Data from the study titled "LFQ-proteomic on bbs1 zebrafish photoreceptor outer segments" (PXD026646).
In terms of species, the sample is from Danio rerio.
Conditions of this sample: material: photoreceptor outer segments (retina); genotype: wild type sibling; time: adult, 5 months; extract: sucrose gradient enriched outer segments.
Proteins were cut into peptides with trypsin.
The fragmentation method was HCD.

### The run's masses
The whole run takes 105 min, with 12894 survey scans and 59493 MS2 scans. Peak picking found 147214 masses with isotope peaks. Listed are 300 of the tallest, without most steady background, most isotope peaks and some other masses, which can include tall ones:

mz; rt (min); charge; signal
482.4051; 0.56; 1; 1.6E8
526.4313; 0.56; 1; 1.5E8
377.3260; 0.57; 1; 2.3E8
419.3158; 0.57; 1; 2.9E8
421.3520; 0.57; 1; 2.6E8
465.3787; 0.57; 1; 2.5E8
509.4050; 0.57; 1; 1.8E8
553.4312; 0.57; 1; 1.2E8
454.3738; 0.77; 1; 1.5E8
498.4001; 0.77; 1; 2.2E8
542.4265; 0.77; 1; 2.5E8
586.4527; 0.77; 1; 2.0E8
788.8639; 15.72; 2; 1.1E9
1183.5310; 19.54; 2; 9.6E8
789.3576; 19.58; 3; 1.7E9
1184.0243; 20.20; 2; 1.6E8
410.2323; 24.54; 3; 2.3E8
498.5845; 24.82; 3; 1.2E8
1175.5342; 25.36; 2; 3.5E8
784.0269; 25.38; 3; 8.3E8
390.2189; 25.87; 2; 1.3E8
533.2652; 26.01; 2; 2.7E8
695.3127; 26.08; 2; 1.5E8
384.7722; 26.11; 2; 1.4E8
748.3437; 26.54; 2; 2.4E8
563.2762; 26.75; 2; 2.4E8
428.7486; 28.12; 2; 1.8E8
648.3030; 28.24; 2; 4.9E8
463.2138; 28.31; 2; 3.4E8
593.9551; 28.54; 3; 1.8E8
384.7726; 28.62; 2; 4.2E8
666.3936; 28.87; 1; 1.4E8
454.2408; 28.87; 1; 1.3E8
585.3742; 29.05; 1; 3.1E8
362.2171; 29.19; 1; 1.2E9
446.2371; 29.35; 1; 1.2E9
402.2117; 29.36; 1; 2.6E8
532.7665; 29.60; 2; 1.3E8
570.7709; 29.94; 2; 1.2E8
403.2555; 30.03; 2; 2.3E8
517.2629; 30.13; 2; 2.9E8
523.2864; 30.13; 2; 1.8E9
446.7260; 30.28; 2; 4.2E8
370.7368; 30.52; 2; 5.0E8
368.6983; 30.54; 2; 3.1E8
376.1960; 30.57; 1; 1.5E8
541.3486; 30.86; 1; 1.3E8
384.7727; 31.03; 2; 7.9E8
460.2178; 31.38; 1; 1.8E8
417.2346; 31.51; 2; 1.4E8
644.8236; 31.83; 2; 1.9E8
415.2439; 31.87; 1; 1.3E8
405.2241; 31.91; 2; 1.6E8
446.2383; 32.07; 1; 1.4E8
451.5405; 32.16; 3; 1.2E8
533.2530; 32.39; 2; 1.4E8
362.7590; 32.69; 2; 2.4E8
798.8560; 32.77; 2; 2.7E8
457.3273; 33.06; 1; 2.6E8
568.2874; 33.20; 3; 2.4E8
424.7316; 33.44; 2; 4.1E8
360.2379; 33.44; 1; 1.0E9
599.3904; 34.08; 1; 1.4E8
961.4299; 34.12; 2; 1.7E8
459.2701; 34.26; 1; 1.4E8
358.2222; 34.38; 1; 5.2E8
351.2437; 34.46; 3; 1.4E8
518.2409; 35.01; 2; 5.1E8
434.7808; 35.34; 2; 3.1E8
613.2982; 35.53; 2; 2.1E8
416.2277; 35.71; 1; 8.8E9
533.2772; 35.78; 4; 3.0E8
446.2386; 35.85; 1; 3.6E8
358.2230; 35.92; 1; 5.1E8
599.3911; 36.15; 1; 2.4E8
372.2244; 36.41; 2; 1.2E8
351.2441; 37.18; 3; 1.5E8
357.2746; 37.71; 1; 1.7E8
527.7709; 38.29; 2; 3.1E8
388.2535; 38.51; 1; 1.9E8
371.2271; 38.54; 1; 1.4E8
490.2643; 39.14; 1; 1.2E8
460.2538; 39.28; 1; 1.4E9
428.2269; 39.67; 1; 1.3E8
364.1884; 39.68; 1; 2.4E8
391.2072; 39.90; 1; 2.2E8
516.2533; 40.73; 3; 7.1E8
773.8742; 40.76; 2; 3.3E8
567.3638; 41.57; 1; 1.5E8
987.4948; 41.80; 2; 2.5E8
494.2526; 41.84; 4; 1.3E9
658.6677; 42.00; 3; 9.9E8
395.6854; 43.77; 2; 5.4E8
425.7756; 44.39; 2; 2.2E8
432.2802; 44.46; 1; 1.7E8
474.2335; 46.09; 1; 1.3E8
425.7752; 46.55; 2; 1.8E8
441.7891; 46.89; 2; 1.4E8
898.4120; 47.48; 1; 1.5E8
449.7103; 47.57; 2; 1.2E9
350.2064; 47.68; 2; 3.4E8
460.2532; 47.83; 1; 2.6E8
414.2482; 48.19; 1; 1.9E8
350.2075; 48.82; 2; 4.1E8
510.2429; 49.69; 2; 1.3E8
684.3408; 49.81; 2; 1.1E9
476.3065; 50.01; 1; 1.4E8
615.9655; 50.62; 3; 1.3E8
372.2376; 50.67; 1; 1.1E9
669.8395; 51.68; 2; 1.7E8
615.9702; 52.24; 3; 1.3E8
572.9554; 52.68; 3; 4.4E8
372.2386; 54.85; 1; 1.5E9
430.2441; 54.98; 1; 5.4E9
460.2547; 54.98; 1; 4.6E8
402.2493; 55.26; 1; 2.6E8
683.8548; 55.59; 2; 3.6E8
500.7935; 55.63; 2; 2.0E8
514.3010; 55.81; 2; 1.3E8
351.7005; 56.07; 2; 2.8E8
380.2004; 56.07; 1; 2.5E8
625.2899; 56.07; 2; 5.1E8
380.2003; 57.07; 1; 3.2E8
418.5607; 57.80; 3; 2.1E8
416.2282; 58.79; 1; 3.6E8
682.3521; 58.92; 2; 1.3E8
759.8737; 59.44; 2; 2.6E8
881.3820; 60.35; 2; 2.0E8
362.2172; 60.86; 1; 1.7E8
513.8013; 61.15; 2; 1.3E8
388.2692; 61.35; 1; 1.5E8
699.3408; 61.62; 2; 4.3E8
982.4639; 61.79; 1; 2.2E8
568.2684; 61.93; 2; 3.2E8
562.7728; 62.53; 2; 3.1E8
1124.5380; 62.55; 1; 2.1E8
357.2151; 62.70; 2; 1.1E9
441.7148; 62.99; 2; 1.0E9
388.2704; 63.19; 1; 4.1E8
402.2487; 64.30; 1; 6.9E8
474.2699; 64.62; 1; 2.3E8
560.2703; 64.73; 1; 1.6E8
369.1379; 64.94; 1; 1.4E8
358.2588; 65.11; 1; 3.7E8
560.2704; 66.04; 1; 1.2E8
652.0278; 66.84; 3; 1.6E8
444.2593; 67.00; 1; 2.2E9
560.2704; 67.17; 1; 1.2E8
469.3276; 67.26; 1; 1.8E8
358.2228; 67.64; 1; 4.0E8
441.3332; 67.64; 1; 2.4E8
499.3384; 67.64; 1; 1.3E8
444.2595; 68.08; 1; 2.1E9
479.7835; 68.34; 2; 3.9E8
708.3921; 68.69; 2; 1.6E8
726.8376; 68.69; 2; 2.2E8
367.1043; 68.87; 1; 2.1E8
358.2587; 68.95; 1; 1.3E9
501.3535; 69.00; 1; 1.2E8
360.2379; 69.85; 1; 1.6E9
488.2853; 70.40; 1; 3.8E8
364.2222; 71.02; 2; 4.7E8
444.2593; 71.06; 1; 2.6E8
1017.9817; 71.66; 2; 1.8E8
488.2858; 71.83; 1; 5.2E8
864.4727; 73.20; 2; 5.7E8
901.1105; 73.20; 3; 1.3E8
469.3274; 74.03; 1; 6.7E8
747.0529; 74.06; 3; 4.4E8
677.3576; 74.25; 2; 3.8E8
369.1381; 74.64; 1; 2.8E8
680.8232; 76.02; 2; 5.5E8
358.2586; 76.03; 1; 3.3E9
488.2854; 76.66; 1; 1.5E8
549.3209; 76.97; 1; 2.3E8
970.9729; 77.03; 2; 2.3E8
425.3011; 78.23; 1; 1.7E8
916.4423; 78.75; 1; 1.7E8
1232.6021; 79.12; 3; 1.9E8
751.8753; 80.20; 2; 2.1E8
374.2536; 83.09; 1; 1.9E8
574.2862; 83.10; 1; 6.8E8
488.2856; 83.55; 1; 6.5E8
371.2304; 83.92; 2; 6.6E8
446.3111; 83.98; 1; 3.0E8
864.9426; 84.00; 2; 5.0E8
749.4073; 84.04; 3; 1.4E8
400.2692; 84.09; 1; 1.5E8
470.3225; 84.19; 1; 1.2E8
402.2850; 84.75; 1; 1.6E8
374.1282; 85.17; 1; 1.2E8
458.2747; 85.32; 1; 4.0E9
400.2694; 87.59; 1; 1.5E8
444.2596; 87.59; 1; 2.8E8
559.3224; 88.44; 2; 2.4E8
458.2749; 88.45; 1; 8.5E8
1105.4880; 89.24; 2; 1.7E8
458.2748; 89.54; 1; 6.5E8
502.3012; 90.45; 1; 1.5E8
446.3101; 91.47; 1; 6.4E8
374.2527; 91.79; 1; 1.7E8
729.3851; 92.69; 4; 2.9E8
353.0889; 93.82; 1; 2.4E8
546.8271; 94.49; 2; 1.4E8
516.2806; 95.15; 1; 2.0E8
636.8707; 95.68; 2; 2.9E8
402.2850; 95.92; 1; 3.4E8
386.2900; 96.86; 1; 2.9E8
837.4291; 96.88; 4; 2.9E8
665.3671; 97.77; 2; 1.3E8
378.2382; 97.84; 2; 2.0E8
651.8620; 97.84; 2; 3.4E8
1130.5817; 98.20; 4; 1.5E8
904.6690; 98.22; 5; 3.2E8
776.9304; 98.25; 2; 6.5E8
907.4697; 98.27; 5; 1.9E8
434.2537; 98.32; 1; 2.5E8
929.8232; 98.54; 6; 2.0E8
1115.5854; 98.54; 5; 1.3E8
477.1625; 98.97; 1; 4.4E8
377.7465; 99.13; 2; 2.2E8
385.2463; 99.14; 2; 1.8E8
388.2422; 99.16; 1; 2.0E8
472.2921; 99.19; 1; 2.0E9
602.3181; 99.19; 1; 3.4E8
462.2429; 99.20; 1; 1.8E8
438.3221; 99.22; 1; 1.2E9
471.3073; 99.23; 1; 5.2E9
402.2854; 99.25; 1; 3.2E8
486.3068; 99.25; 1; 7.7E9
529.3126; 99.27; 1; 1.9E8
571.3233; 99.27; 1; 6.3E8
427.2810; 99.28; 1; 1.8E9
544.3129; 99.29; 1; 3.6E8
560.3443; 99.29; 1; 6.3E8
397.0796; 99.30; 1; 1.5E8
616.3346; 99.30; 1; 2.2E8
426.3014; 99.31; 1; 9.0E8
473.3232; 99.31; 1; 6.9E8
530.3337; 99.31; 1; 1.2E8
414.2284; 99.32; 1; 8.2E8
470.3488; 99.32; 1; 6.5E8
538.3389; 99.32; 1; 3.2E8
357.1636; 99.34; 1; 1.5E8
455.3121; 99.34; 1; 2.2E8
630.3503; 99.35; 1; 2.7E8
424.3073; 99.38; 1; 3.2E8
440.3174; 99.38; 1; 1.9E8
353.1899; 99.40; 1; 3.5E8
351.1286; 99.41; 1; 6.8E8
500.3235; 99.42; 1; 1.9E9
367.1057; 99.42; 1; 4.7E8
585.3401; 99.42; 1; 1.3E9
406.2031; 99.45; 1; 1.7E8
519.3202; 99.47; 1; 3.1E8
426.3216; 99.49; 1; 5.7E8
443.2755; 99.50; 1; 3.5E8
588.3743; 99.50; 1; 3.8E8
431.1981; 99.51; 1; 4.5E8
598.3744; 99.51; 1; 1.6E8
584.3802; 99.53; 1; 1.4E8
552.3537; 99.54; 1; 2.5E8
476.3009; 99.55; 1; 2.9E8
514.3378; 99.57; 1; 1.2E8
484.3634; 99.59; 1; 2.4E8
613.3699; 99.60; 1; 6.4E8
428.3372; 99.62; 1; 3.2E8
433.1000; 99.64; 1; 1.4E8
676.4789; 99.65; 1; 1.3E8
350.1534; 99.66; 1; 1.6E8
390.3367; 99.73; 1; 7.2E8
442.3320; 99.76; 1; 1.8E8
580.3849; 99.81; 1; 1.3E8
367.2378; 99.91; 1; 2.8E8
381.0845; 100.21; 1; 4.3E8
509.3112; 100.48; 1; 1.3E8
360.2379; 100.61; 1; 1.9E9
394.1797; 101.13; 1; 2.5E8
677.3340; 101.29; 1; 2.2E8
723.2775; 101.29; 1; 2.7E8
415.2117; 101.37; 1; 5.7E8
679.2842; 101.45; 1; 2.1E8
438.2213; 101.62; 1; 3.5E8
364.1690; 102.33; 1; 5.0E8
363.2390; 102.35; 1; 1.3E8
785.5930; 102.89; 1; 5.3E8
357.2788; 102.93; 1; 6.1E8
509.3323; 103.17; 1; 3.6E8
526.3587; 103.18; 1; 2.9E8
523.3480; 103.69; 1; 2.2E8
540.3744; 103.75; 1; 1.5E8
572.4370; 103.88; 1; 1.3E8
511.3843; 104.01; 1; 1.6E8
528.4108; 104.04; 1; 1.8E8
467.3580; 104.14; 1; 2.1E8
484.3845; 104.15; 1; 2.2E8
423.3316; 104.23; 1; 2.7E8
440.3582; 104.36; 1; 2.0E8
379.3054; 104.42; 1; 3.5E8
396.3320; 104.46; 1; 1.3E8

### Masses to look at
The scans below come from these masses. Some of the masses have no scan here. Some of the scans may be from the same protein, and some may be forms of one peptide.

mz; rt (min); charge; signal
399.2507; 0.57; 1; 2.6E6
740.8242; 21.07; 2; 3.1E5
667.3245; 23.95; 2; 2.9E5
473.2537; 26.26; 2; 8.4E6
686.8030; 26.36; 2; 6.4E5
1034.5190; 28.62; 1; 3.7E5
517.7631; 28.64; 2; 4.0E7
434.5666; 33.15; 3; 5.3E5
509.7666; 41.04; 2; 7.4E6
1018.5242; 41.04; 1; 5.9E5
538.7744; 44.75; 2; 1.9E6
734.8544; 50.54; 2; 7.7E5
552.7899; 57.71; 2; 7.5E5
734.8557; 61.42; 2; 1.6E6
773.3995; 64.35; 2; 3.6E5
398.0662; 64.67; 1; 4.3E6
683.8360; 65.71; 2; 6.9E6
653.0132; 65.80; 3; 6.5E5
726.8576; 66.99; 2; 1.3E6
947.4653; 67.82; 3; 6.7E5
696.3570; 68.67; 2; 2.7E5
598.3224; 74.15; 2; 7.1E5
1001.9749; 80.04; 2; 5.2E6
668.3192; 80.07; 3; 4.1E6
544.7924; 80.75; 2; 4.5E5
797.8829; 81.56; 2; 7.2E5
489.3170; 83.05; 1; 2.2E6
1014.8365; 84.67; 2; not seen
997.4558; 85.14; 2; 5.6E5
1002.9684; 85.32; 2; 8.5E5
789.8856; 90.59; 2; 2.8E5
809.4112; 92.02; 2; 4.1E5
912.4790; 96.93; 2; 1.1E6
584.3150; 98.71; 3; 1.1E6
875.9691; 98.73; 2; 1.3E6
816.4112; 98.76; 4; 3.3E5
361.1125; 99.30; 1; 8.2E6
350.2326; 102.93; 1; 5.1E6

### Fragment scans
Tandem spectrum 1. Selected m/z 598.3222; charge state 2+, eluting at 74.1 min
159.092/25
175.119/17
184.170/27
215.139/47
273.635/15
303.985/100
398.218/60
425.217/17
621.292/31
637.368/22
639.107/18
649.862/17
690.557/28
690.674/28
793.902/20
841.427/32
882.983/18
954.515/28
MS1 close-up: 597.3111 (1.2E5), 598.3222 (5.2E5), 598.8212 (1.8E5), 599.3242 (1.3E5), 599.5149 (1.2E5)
Top hit: no confident match

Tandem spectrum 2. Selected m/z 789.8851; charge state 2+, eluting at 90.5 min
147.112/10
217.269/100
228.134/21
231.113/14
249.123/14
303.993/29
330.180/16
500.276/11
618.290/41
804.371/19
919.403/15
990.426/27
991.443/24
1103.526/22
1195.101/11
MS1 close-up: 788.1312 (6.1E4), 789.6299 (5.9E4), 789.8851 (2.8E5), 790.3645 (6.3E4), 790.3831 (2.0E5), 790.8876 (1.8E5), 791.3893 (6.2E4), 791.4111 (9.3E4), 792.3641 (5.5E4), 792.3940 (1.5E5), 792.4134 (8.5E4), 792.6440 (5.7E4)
Top hit: FTVQLADWPGDMAK
Reliability: 99%
Source protein: L-threonine ammonia-lyase (LOC100331665, A0AC58H3C9)
Assignments: 147.112 = y(1), 228.134 = internal VQ, 231.113 = b(2)-H2O, 249.123 = b(2), 330.180 = b(3)-H2O, 618.290 = y(6), 804.371 = y(7), 919.403 = y(8), 990.426 = y(9), 1103.526 = y(10)

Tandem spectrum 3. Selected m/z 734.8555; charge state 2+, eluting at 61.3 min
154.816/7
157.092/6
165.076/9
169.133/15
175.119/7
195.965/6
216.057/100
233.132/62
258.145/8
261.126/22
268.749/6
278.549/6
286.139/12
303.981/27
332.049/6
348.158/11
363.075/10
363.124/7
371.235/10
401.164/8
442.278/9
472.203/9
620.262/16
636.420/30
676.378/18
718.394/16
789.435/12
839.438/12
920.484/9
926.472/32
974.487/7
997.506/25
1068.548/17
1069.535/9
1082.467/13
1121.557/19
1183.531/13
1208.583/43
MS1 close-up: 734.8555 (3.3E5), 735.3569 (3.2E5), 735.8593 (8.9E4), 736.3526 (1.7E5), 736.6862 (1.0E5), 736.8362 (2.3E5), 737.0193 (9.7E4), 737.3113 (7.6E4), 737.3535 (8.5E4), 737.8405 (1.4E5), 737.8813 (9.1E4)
Top hit: M(ox)ISSNMASLEEIK
Reliability: 90%
Source protein: Pyruvate dehydrogenase E1 component subunit alpha (pdha1b, Q6DGZ9)
Assignments: 233.132 = a(2), 261.126 = b(2), 348.158 = b(3), 371.235 = y(3)-H2O, 718.394 = y(6), 789.435 = y(7), 920.484 = y(8), 1121.557 = y(10), 1208.583 = y(11)

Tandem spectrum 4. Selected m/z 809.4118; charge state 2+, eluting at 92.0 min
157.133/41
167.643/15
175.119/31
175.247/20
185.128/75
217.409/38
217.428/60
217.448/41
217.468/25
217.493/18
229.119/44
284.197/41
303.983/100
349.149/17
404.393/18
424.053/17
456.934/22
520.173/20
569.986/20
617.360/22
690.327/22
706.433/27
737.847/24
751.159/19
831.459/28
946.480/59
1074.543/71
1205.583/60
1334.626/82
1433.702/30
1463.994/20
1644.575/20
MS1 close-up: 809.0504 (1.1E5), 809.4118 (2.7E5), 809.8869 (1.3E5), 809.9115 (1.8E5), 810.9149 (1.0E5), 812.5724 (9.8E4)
Top hit: ALVEMQDDVSELLR
Reliability: 99%
Source protein: Protein tweety homolog 3 (ttyh3b, Q32LT7)
Assignments: 157.133 = a(2), 175.119 = y(1), 185.128 = b(2), 229.119 = internal VE, 284.197 = b(3), 617.360 = y(5), 831.459 = y(7), 946.480 = y(8), 1074.543 = y(9), 1205.583 = y(10), 1334.626 = y(11), 1433.702 = y(12)

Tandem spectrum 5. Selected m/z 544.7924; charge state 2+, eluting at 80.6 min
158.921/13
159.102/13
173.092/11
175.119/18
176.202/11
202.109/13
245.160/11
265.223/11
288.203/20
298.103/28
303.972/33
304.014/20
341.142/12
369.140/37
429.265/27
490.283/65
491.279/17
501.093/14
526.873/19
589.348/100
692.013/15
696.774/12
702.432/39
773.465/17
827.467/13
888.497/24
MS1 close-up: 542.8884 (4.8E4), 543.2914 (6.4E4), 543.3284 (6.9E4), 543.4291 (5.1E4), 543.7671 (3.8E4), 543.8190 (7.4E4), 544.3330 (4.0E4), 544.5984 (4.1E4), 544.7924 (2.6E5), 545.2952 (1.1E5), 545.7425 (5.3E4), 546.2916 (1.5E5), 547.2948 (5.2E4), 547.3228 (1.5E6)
Top hit: EADALVAMLR
Reliability: 99%
Source protein: L-threonine ammonia-lyase (LOC100331665, A0AC58H3C9)
Assignments: 173.092 = a(2), 175.119 = y(1), 288.203 = y(2), 298.103 = b(3)-H2O, 369.140 = b(4)-H2O, 490.283 = y(4), 589.348 = y(5), 702.432 = y(6), 773.465 = y(7), 888.497 = y(8)

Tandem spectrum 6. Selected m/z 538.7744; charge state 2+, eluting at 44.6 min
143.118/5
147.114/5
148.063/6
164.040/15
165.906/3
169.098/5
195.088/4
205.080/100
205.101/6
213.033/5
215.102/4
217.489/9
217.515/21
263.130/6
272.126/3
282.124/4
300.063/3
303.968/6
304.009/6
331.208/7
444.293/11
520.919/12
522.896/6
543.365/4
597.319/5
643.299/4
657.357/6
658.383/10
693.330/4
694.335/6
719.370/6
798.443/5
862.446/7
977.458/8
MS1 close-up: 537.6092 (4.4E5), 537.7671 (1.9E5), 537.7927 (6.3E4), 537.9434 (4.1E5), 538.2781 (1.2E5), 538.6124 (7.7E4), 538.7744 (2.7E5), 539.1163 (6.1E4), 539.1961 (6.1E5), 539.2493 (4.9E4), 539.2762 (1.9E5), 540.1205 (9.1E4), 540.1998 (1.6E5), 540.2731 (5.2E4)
Top hit: VDGM(ox)DVLGVR
Reliability: 99%
Source protein: Pyruvate dehydrogenase E1 component subunit alpha (pdha1b, Q6DGZ9)
Assignments: 215.102 = b(2), 272.126 = b(3), 331.208 = y(3), 444.293 = y(4), 543.365 = y(5), 658.383 = y(6), 798.443 = y(8)-CH4SO, 862.446 = y(8), 977.458 = y(9)

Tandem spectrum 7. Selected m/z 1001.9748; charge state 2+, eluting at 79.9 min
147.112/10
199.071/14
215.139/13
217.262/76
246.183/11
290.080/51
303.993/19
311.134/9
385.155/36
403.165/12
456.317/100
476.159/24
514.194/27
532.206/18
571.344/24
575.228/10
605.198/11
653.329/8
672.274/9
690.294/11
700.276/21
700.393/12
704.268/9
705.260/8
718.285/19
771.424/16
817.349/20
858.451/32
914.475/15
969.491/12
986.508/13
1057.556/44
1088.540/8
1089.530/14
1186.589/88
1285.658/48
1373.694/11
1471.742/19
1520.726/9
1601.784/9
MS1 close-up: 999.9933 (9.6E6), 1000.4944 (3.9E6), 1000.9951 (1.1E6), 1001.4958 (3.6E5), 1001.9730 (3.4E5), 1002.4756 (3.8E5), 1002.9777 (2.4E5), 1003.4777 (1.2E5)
Top hit: EIC(cam)EWVEAQSAEDPLVK
Reliability: 99%
Source protein: Guanine nucleotide-binding protein subunit gamma (gngt2a, Q6PBR4)
Assignments: 147.112 = y(1), 215.139 = a(2), 246.183 = y(2), 290.080 = internal C(cam)E, 385.155 = b(3)-H2O, 403.165 = b(3), 456.317 = y(4), 476.159 = internal C(cam)EW, 514.194 = b(4)-H2O, 532.206 = b(4), 571.344 = y(5), 575.228 = internal C(cam)EWV, 690.294 = a(5), 700.276 = b(5)-H2O, 700.393 = y(6), 718.285 = b(5), 771.424 = y(7), 817.349 = b(6), 858.451 = y(8), 969.491 = y(9)-NH3, 986.508 = y(9), 1057.556 = y(10), 1186.589 = y(11), 1285.658 = y(12), 1471.742 = y(13)

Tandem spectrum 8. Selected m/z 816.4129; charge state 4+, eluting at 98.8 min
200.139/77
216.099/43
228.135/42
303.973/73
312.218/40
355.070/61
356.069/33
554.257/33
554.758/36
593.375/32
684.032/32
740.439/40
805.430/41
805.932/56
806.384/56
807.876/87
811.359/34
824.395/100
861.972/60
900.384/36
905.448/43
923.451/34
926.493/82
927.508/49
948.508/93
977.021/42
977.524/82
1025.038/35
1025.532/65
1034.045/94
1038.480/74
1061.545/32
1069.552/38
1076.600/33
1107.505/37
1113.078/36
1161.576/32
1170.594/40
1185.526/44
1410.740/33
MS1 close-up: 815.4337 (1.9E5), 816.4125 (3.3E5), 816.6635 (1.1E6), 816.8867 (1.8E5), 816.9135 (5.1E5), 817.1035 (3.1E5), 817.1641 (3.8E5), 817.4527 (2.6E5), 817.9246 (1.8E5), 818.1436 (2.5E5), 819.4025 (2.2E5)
Top hit: NIIHGSDSVDSANTEISLWFKPEELVSFK
Reliability: 90%
Source protein: Nucleoside diphosphate kinase (nme2b.1, A0AB13A7B3)
Assignments: 200.139 = a(2), 216.099 = internal NT, 228.135 = b(2), 554.257 = b(11)-H2O^2+, 554.758 = b(11)-NH3^2+, 593.375 = y(5), 805.430 = y(13)^2+, 805.932 = y(13)^2+ isotope, 806.384 = b(8)-H2O, 824.395 = b(8), 861.972 = y(14)^2+, 905.448 = b(9)-H2O, 923.451 = b(9), 926.493 = y(15)^2+, 948.508 = y(8), 977.021 = y(16)^2+, 977.524 = y(16)^2+ isotope, 1025.038 = y(17)-H2O^2+, 1025.532 = y(17)-NH3^2+, 1034.045 = y(17)^2+, 1038.480 = b(10), 1069.552 = y(18)^2+, 1076.600 = y(9), 1107.505 = b(11)-H2O, 1113.078 = y(19)^2+, 1161.576 = y(20)-H2O^2+, 1170.594 = y(20)^2+

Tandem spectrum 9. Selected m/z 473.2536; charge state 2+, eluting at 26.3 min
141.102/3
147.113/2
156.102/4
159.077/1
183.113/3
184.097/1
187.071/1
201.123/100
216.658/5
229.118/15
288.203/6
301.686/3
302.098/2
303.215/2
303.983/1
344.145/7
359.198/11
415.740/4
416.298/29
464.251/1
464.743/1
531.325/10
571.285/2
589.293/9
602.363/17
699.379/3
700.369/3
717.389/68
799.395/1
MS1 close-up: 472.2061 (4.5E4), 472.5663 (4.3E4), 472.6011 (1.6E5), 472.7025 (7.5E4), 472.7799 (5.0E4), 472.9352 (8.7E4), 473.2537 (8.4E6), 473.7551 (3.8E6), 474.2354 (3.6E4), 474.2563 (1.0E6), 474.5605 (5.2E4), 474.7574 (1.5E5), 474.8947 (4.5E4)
Top hit: DIDADIRK
Reliability: 99%
Source protein: Pyruvate dehydrogenase E1 component subunit alpha (pdha1b, Q6DGZ9)
Assignments: 147.113 = y(1), 159.077 = internal DA-CO, 187.071 = internal DA, 201.123 = a(2), 229.118 = b(2), 301.686 = y(5)^2+, 302.098 = internal DAD, 303.215 = y(2), 344.145 = b(3), 359.198 = y(6)^2+, 415.740 = y(7)^2+, 416.298 = y(3), 464.251 = precursor-H2O^2+, 464.743 = precursor-NH3^2+, 531.325 = y(4), 602.363 = y(5), 699.379 = y(6)-H2O, 700.369 = y(6)-NH3, 717.389 = y(6), 799.395 = b(7)

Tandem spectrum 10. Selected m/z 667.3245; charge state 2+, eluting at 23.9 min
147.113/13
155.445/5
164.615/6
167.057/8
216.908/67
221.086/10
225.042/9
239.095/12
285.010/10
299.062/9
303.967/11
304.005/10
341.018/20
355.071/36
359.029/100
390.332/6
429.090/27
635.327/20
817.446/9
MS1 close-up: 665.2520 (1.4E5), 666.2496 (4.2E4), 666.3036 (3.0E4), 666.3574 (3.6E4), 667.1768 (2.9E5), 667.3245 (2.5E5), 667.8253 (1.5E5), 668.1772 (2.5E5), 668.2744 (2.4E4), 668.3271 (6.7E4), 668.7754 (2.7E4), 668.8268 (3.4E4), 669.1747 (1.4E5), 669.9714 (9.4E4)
Top hit: no reliable match

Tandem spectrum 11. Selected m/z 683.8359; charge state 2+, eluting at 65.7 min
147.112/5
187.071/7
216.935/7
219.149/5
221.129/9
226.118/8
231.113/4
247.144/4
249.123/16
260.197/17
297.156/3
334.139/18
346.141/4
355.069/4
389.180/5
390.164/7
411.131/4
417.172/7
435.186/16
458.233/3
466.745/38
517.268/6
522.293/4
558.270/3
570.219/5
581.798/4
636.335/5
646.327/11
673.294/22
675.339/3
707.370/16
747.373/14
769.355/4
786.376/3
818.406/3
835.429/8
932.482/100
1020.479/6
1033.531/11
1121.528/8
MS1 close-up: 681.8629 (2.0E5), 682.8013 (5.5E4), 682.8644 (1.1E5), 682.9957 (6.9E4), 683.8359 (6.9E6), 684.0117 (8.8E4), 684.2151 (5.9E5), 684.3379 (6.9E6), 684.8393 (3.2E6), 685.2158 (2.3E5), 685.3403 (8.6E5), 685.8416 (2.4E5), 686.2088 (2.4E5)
Top hit: ADFTPQANFDIK
Reliability: 99%
Source protein: Pyruvate dehydrogenase E1 component subunit alpha (pdha1b, Q6DGZ9)
Assignments: 147.112 = y(1), 187.071 = b(2), 221.129 = internal FT-CO, 226.118 = internal PQ, 231.113 = internal FT-H2O, 249.123 = internal FT, 260.197 = y(2), 297.156 = internal PQA, 334.139 = b(3), 417.172 = b(4)-H2O, 435.186 = b(4), 458.233 = y(8)-NH3^2+, 466.745 = y(8)^2+, 517.268 = y(9)^2+, 522.293 = y(4), 558.270 = internal PQANF, 581.798 = y(10)-H2O^2+, 636.335 = y(5), 673.294 = internal PQANFD, 707.370 = y(6), 818.406 = y(7)-NH3, 835.429 = y(7), 932.482 = y(8), 1033.531 = y(9)

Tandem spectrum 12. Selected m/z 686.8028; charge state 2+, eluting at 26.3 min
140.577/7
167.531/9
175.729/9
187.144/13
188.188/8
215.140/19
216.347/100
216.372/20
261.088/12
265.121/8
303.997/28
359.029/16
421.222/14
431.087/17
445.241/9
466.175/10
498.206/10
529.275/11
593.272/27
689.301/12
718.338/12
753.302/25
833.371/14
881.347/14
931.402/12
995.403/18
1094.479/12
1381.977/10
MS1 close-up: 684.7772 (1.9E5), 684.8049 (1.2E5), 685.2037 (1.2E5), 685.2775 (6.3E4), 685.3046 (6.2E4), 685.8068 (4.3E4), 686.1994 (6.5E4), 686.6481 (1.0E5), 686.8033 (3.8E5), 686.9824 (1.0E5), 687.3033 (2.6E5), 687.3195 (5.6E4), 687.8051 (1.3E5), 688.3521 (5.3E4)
Top hit: ITYNQC(cam)GDVM(ox)R
Reliability: 99%
Source protein: Uncharacterized protein isoform X1 (wu:fa98e09, A0A8M9PKL9)
Assignments: 187.144 = a(2), 215.140 = b(2), 421.222 = y(3), 498.206 = y(8)^2+, 529.275 = y(5)-CH4SO, 593.272 = y(5), 689.301 = y(6)-CH4SO, 753.302 = y(6), 931.402 = y(8)-CH4SO, 995.403 = y(8)

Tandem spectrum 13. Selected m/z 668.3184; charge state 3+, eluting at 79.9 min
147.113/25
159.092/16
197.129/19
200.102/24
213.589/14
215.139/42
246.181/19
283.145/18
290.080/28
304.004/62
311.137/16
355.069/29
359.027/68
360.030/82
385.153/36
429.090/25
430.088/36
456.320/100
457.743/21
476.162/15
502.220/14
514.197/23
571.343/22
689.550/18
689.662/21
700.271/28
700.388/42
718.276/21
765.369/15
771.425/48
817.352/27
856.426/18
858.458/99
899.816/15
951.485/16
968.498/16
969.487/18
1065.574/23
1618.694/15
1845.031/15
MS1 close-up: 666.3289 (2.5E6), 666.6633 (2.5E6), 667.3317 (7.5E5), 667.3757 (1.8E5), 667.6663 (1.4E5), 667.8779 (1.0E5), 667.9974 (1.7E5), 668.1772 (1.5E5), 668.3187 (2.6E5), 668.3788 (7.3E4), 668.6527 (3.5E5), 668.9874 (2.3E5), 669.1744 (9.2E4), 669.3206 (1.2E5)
The same neutral mass as scan 7, at another charge and at about the same time. The peaks in common include scan 7's b(6), y(1), y(2), y(4), y(5), y(6), y(7) and y(8).
Top hit: EIC(cam)EWVEAQSAEDPLVK
Reliability: 99%
Source protein: Guanine nucleotide-binding protein subunit gamma (gngt2a, Q6PBR4)
Assignments: 147.113 = y(1), 159.092 = imm. W, 200.102 = internal AQ, 215.139 = a(2), 246.181 = y(2), 290.080 = internal C(cam)E, 385.153 = b(3)-H2O, 456.320 = y(4), 476.162 = internal C(cam)EW, 514.197 = b(4)-H2O, 571.343 = y(5), 700.271 = b(5)-H2O, 700.388 = y(6), 718.276 = b(5), 771.425 = y(7), 817.352 = b(6), 858.458 = y(8), 968.498 = y(9)-H2O, 969.487 = y(9)-NH3

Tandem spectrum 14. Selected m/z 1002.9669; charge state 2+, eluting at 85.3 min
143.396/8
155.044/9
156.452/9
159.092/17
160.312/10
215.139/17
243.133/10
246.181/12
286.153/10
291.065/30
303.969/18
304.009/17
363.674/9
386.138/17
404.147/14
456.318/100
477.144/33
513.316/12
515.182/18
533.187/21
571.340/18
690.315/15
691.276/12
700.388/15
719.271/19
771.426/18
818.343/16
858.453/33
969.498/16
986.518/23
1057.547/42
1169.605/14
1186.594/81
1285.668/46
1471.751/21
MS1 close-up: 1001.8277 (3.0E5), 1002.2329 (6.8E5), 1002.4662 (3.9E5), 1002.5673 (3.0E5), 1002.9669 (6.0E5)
Top hit: EIC(cam)EWVEAQSAEDPLVK as its M+2 isotope
Reliability: 90%
Source protein: Guanine nucleotide-binding protein subunit gamma (gngt2a, Q6PBR4)
Assignments: 159.092 = imm. W, 215.139 = a(2), 243.133 = b(2), 246.181 = y(2), 286.153 = internal WV, 456.318 = y(4), 571.340 = y(5), 700.388 = y(6), 771.426 = y(7), 858.453 = y(8), 969.498 = y(9)-NH3, 986.518 = y(9), 1057.547 = y(10), 1186.594 = y(11), 1285.668 = y(12), 1471.751 = y(13)

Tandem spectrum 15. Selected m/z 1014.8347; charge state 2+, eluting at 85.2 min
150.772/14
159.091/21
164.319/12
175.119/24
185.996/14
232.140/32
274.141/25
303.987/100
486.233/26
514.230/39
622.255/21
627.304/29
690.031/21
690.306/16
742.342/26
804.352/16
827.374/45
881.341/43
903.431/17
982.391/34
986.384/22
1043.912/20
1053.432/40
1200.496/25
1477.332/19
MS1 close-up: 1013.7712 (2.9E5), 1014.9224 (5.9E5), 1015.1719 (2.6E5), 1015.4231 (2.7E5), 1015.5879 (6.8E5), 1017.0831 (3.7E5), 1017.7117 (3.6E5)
Top hit: unassigned

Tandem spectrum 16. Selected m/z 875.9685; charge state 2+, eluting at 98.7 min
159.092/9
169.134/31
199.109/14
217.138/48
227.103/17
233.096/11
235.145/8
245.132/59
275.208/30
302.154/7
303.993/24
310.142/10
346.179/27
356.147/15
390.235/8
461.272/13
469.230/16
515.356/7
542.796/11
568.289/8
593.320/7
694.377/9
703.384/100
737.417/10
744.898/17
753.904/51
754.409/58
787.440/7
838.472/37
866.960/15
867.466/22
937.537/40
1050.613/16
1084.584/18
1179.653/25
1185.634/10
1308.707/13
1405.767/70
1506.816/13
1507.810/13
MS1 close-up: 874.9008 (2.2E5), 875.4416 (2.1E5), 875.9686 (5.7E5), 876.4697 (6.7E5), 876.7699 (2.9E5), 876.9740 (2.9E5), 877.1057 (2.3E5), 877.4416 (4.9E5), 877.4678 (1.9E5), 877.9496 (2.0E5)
Top hit: LMTPEEIVTYIADKK
Reliability: 99%
Source protein: Acyl carrier protein (ndufab1b, F1QCE9)
Assignments: 199.109 = internal TP, 217.138 = a(2), 227.103 = internal PE, 233.096 = internal MT, 245.132 = b(2), 275.208 = y(2), 346.179 = b(3), 356.147 = internal PEE, 390.235 = y(3), 461.272 = y(4), 469.230 = internal PEEI, 694.377 = y(12)-H2O^2+, 703.384 = y(12)^2+, 737.417 = y(6), 744.898 = y(13)-H2O^2+, 753.904 = y(13)^2+, 754.409 = y(13)^2+ isotope, 838.472 = y(7), 866.960 = precursor-H2O^2+, 867.466 = precursor-NH3^2+, 937.537 = y(8), 1050.613 = y(9), 1179.653 = y(10), 1308.707 = y(11), 1405.767 = y(12), 1506.816 = y(13), 1507.810 = y(13) isotope

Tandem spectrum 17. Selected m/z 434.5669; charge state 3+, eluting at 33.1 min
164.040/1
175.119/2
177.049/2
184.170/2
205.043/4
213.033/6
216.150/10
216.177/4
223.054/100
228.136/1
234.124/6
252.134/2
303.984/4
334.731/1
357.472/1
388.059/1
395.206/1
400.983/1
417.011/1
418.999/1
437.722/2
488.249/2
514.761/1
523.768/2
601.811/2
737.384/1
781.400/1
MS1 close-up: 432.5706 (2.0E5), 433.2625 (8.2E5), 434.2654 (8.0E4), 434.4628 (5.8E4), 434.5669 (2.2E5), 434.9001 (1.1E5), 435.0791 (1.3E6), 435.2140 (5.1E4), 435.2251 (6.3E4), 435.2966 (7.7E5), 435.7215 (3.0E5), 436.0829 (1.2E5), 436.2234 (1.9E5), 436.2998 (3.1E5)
Top hit: VGVATHFVQSEK
Reliability: 90%
Source protein: 3-hydroxyisobutyryl-CoA hydrolase, mitochondrial (hibch, Q58EB4)
Assignments: 437.722 = y(7)^2+, 488.249 = y(8)^2+, 514.761 = y(9)-H2O^2+, 523.768 = y(9)^2+, 601.811 = y(11)^2+, 737.384 = y(6)

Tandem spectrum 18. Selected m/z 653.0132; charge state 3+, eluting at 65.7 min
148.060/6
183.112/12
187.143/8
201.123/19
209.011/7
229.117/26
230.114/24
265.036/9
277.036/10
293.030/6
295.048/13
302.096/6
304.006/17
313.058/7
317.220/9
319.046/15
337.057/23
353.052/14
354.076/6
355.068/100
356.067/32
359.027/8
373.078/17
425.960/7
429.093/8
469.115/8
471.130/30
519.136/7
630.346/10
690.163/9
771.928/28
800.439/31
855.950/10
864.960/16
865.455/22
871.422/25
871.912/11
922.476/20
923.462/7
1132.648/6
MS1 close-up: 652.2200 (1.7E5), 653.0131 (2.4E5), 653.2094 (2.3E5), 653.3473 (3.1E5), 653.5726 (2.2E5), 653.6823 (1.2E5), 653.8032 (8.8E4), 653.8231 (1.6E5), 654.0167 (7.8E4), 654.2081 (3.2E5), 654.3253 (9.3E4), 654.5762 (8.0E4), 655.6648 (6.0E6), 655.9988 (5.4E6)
Top hit: LDEGPSVQTVLTREDGLK
Reliability: 90%
Source protein: Pyruvate dehydrogenase E1 component subunit alpha (pdha1b, Q6DGZ9)
Assignments: 201.123 = a(2), 229.117 = b(2), 302.096 = internal DEG, 317.220 = y(3), 630.346 = y(11)^2+, 771.928 = y(14)^2+, 800.439 = y(15)^2+, 855.950 = y(16)-H2O^2+, 864.960 = y(16)^2+, 865.455 = y(16)^2+ isotope, 922.476 = y(17)^2+

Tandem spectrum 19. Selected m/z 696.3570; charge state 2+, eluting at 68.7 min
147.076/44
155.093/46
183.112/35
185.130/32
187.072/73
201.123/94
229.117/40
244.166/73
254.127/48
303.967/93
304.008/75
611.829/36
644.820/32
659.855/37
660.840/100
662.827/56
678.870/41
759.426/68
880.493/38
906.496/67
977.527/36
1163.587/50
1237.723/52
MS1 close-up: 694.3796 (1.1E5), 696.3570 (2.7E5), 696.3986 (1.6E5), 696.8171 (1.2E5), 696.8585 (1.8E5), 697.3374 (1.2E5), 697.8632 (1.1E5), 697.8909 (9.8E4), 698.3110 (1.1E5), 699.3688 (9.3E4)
Top hit: EVGEAFTVLSDPK
Reliability: 90%
Source protein: DnaJ homolog subfamily C member 7 (dnajc7, A0A0R4IFJ1)
Assignments: 201.123 = a(2), 229.117 = b(2), 244.166 = y(2), 759.426 = y(7), 906.496 = y(8), 977.527 = y(9), 1163.587 = y(11)

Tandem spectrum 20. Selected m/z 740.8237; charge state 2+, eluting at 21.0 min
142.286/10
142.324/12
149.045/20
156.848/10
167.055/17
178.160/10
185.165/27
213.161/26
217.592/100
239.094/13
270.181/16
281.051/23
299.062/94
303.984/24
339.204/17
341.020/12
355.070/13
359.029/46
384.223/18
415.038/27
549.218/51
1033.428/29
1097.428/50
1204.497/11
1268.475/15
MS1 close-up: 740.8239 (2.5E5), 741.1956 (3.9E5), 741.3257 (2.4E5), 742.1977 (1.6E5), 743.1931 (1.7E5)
Top hit: VLGNPSNEDM(ox)NM(ox)K
Reliability: 90%
Source protein: a variant or close relative of Uncharacterized protein isoform X1 (wu:fa98e09, A0A8M9PKL9)
Assignments: 185.165 = a(2), 213.161 = b(2), 270.181 = b(3), 384.223 = b(4), 549.218 = y(9)^2+, 1033.428 = y(9)-CH4SO, 1097.428 = y(9), 1204.497 = y(11)-CH4SO, 1268.475 = y(11)

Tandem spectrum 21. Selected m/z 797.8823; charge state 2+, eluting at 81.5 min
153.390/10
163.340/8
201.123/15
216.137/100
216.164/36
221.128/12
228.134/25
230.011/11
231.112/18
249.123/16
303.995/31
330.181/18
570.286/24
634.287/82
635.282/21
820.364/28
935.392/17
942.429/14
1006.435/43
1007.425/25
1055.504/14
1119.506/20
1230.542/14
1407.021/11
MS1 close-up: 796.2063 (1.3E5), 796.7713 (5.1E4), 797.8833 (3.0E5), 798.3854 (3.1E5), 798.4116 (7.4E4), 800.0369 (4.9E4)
Against scan 2, the neutral mass is about 15.99 Da heavier. Shared peaks include scan 2's b(2). Moved by the same mass: that scan's y(6) to 634.287, y(7) to 820.364, y(8) to 935.392, y(9) to 1006.435, y(10) to 1119.506.
Top hit: FTVQLADWPGDM(ox)AK
Reliability: 90%
Source protein: L-threonine ammonia-lyase (LOC100331665, A0AC58H3C9)
Assignments: 201.123 = y(2)-NH3, 221.128 = a(2), 228.134 = internal VQ, 231.112 = b(2)-H2O, 249.123 = b(2), 330.181 = b(3)-H2O, 570.286 = y(6)-CH4SO, 634.287 = y(6), 820.364 = y(7), 935.392 = y(8), 942.429 = y(9)-CH4SO, 1006.435 = y(9), 1119.506 = y(10), 1230.542 = y(11)-NH3

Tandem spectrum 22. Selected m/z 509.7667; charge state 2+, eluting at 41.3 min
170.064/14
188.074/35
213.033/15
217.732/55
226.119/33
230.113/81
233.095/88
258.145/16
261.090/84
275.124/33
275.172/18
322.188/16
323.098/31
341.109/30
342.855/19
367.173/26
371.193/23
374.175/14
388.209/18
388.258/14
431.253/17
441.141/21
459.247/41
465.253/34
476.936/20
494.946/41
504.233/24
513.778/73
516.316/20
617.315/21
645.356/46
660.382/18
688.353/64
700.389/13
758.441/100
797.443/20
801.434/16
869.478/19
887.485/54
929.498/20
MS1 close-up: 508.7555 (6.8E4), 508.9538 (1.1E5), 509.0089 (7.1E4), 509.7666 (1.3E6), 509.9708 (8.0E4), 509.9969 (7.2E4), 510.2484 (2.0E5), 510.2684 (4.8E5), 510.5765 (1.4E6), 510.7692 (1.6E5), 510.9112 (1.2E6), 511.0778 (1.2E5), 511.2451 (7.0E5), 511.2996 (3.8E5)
Top hit: MELEQLQK
Reliability: 99%
Source protein: Guanine nucleotide-binding protein subunit gamma (gngt2a, Q6PBR4)
Assignments: 233.095 = a(2), 258.145 = y(2)-NH3, 261.090 = b(2), 275.172 = y(2), 371.193 = internal LEQ, 374.175 = b(3), 388.258 = y(3), 516.316 = y(4), 645.356 = y(5), 758.441 = y(6), 869.478 = y(7)-H2O, 887.485 = y(7)

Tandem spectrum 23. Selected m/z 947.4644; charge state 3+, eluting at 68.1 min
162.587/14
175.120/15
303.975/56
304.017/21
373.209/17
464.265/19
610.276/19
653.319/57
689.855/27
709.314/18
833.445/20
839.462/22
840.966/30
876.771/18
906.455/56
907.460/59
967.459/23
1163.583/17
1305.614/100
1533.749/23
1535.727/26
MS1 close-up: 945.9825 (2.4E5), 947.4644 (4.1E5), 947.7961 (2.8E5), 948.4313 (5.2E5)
Top hit: unidentified

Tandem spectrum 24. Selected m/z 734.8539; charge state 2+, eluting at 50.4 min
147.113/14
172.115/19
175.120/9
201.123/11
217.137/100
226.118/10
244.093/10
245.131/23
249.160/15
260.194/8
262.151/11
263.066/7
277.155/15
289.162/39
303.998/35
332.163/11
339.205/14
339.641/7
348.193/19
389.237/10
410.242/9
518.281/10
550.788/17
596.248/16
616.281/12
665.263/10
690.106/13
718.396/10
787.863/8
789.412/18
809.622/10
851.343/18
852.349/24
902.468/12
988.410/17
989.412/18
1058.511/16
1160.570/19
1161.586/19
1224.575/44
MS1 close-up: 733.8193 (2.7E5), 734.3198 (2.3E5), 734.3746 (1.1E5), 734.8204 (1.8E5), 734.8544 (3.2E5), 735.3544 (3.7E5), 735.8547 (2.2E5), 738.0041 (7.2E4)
Top hit: MISSNM(ox)ASLEEIK
Reliability: 99%
Source protein: Pyruvate dehydrogenase E1 component subunit alpha (pdha1b, Q6DGZ9)
Assignments: 147.113 = y(1), 217.137 = a(2), 245.131 = b(2), 260.194 = y(2), 332.163 = b(3), 389.237 = y(3), 518.281 = y(4), 718.396 = y(6), 1160.570 = y(11)-CH4SO, 1224.575 = y(11)

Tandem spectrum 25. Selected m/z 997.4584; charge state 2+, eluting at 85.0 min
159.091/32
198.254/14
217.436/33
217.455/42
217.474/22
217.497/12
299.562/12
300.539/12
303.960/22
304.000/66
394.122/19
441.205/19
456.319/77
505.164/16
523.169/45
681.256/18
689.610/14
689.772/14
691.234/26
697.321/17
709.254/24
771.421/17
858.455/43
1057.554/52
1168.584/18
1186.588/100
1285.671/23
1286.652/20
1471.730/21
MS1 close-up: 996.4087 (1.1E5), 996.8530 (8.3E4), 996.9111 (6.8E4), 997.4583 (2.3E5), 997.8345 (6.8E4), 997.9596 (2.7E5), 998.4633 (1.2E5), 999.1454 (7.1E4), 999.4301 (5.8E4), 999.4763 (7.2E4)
Compared with scan 13, this peptide measures about 9.03 Da lighter. Shared peaks include scan 13's y(4), y(7) and y(8). Moved by the same mass: that scan's b(5) to 709.254.
Top hit: EIC(triox)EWVEAQSAEDPLVK
Reliability: 85%
Other contenders: another sequence or form (15%)
Source protein: Guanine nucleotide-binding protein subunit gamma (gngt2a, Q6PBR4)
Assignments: 159.091 = imm. W, 394.122 = b(3), 456.319 = y(4), 505.164 = b(4)-H2O, 523.169 = b(4), 681.256 = a(5), 691.234 = b(5)-H2O, 709.254 = b(5), 771.421 = y(7), 858.455 = y(8), 1057.554 = y(10), 1168.584 = y(11)-H2O, 1186.588 = y(11), 1285.671 = y(12), 1471.730 = y(13)

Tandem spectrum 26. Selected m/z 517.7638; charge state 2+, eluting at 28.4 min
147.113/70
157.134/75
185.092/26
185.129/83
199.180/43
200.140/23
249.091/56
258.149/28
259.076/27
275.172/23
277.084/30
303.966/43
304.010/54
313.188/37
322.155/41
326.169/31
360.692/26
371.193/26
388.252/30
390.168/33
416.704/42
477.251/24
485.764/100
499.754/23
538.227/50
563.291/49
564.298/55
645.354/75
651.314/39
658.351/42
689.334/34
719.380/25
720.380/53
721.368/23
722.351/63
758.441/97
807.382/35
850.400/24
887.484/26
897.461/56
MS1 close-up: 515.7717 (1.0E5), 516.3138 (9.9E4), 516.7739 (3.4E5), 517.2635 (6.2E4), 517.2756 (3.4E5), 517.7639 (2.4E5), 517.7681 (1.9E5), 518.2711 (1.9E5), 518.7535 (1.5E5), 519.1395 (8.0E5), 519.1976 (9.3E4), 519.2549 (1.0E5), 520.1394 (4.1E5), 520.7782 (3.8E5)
Relative to scan 22, this peptide measures about 15.99 Da heavier. Shared peaks include scan 22's y(2), y(3), y(5), y(6) and y(7). Shifted by that mass: scan 22's b(2) to 277.084, b(3) to 390.168.
Top hit: M(ox)ELEQLQK
Reliability: 99%
Source protein: Guanine nucleotide-binding protein subunit gamma (gngt2a, Q6PBR4)
Assignments: 147.113 = y(1), 249.091 = a(2), 258.149 = y(2)-NH3, 259.076 = b(2)-H2O, 275.172 = y(2), 277.084 = b(2), 326.169 = b(3)-CH4SO, 371.193 = internal LEQ, 388.252 = y(3), 390.168 = b(3), 485.764 = precursor-CH4SO^2+, 645.354 = y(5), 758.441 = y(6), 887.484 = y(7)

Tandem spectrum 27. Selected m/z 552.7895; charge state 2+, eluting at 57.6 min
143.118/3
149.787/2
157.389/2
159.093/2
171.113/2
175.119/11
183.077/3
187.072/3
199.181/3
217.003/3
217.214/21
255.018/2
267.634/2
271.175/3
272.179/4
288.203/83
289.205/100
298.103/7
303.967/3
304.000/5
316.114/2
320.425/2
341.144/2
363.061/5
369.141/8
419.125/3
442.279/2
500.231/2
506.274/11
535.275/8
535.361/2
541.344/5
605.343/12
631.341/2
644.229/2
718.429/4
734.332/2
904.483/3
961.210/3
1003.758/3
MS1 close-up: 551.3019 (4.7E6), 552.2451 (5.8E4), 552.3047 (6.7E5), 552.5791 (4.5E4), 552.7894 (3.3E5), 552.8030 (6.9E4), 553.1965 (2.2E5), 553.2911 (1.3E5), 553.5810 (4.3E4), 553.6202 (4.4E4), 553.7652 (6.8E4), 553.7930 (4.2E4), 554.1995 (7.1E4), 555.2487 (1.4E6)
Against scan 5, this peptide measures about 15.99 Da heavier. Shared peaks include that scan's y(1) and y(2). Moved by the same mass: that scan's y(4) to 506.274, y(5) to 605.343, y(6) to 718.429, y(8) to 904.483.
Top hit: EADALVAM(ox)LR
Reliability: 99%
Source protein: L-threonine ammonia-lyase (LOC100331665, A0AC58H3C9)
Assignments: 143.118 = internal VA-CO, 171.113 = internal VA, 175.119 = y(1), 183.077 = b(2)-H2O, 187.072 = internal AD, 271.175 = y(2)-NH3, 288.203 = y(2), 298.103 = b(3)-H2O, 316.114 = b(3), 369.141 = b(4)-H2O, 442.279 = y(4)-CH4SO, 500.231 = b(5), 506.274 = y(4), 541.344 = y(5)-CH4SO, 605.343 = y(5), 718.429 = y(6), 904.483 = y(8)

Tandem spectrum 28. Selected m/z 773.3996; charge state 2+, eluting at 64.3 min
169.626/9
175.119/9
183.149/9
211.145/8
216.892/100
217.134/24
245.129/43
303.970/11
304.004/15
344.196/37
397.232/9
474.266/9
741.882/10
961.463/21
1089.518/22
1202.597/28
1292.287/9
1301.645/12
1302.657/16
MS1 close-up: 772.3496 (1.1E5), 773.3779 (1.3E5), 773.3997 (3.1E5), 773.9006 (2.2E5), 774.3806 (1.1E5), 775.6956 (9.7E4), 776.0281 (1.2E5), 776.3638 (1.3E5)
Top hit: PFVLQEQTEAIDR
Reliability: 99%
Source protein: 3-hydroxyisobutyryl-CoA hydrolase, mitochondrial (hibch, Q58EB4)
Assignments: 175.119 = y(1), 217.134 = a(2), 245.129 = b(2), 344.196 = b(3), 474.266 = y(4), 961.463 = y(8), 1089.518 = y(9), 1202.597 = y(10)

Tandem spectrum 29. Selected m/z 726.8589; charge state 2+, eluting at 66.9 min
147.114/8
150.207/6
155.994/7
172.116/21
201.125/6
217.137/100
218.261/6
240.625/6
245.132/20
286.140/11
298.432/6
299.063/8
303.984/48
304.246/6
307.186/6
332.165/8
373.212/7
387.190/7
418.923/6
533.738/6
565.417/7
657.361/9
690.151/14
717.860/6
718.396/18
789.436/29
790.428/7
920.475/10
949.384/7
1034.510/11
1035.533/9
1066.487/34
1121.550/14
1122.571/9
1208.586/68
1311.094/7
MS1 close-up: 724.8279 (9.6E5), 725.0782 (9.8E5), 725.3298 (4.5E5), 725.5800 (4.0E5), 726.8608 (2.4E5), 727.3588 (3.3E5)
Compared with scan 24, this peptide measures about 15.99 Da lighter. The peaks in common include that scan's b(2), b(3), y(1) and y(6). Shifted by that mass: scan 24's y(11) to 1208.586.
Top hit: MISSNMASLEEIK
Reliability: 99%
Source protein: Pyruvate dehydrogenase E1 component subunit alpha (pdha1b, Q6DGZ9)
Assignments: 147.114 = y(1), 201.125 = internal IS, 217.137 = a(2), 245.132 = b(2), 332.165 = b(3), 717.860 = precursor-H2O^2+, 718.396 = y(6), 789.436 = y(7), 920.475 = y(8), 1034.510 = y(9), 1121.550 = y(10), 1208.586 = y(11)

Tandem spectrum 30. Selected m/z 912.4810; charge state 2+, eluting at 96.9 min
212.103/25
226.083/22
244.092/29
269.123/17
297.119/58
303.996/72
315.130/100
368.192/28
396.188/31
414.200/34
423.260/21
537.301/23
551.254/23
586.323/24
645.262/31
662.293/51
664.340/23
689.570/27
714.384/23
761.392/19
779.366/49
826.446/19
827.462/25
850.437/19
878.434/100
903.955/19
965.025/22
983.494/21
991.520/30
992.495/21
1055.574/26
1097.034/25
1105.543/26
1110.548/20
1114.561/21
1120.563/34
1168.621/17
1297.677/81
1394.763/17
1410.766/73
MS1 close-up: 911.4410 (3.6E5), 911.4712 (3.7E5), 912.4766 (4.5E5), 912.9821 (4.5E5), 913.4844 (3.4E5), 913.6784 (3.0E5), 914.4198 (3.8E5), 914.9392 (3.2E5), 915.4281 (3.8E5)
Top hit: ENAVINQDILQYYLK
Reliability: 99%
Source protein: Protein tweety homolog 3 (ttyh3b, Q32LT7)
Assignments: 226.083 = b(2)-H2O, 244.092 = b(2), 297.119 = b(3)-H2O, 315.130 = b(3), 396.188 = b(4)-H2O, 414.200 = b(4), 423.260 = y(3), 586.323 = y(4), 714.384 = y(5), 827.462 = y(6), 903.955 = precursor-NH3^2+, 1055.574 = y(8), 1297.677 = y(10), 1410.766 = y(11)

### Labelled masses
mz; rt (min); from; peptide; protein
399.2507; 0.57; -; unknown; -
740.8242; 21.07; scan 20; VLGNPSNEDM(ox)NM(ox)K; a variant or close relative of wu:fa98e09
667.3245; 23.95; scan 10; unknown; -
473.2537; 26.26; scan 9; DIDADIRK; pdha1b
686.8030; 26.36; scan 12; ITYNQC(cam)GDVM(ox)R; wu:fa98e09
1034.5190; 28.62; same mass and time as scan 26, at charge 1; M(ox)ELEQLQK; gngt2a
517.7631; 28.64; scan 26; M(ox)ELEQLQK; gngt2a
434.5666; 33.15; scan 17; VGVATHFVQSEK; hibch
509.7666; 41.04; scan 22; MELEQLQK; gngt2a
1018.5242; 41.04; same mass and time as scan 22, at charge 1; MELEQLQK; gngt2a
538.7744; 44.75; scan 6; VDGM(ox)DVLGVR; pdha1b
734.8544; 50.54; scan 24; MISSNM(ox)ASLEEIK; pdha1b
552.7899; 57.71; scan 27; EADALVAM(ox)LR; L-threonine ammonia-lyase (A0AC58H3C9)
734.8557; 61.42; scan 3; M(ox)ISSNMASLEEIK; pdha1b
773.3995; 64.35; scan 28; PFVLQEQTEAIDR; hibch
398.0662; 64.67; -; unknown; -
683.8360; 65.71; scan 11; ADFTPQANFDIK; pdha1b
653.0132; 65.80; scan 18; LDEGPSVQTVLTREDGLK; pdha1b
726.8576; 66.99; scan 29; MISSNMASLEEIK; pdha1b
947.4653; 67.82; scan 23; unknown; -
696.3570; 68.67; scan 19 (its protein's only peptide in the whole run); EVGEAFTVLSDPK; dnajc7 (rests on one peptide)
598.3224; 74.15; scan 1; unknown; -
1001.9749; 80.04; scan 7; EIC(cam)EWVEAQSAEDPLVK; gngt2a
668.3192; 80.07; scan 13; EIC(cam)EWVEAQSAEDPLVK; gngt2a
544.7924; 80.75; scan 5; EADALVAMLR; L-threonine ammonia-lyase (A0AC58H3C9)
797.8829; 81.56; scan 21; FTVQLADWPGDM(ox)AK; L-threonine ammonia-lyase (A0AC58H3C9)
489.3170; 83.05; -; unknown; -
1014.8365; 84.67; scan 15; unknown; -
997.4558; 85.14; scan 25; EIC(triox)EWVEAQSAEDPLVK; gngt2a
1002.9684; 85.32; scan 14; EIC(cam)EWVEAQSAEDPLVK as its M+2 isotope; gngt2a
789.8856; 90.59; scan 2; FTVQLADWPGDMAK; L-threonine ammonia-lyase (A0AC58H3C9)
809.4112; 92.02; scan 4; ALVEMQDDVSELLR; ttyh3b
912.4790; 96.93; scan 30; ENAVINQDILQYYLK; ttyh3b
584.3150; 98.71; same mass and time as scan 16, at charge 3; LMTPEEIVTYIADKK; ndufab1b
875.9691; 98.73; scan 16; LMTPEEIVTYIADKK; ndufab1b
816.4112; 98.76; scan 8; NIIHGSDSVDSANTEISLWFKPEELVSFK; nme2b.1
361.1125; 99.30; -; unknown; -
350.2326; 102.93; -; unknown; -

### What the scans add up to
- Scans 2, 5, 21 and 27: 2 peptides of L-threonine ammonia-lyase (LOC100331665, A0AC58H3C9). These scans cover residues 522-531 and 595-608 of its 670 residues.
- Scans 3, 6, 9, 11, 18, 24 and 29: 5 peptides of Pyruvate dehydrogenase E1 component subunit alpha (pdha1b, Q6DGZ9). These scans cover residues 31-42, 49-66, 257-266 and 327-347 of its 393 residues.
- Scans 4 and 30: 2 peptides of Protein tweety homolog 3 (ttyh3b, Q32LT7). These scans cover residues 285-299 and 318-331 of its 560 residues.
- Scans 7, 13, 14, 22, 25 and 26: 2 peptides of Guanine nucleotide-binding protein subunit gamma (gngt2a, Q6PBR4). These scans cover residues 13-20 and 35-51 of its 69 residues.
- Scans 12 and 20: 2 peptides of Uncharacterized protein isoform X1 (wu:fa98e09, A0A8M9PKL9) or of its close relatives.
- Scans 17 and 28: 2 peptides of 3-hydroxyisobutyryl-CoA hydrolase, mitochondrial (hibch, Q58EB4). These scans cover residues 206-217 and 254-266 of its 382 residues.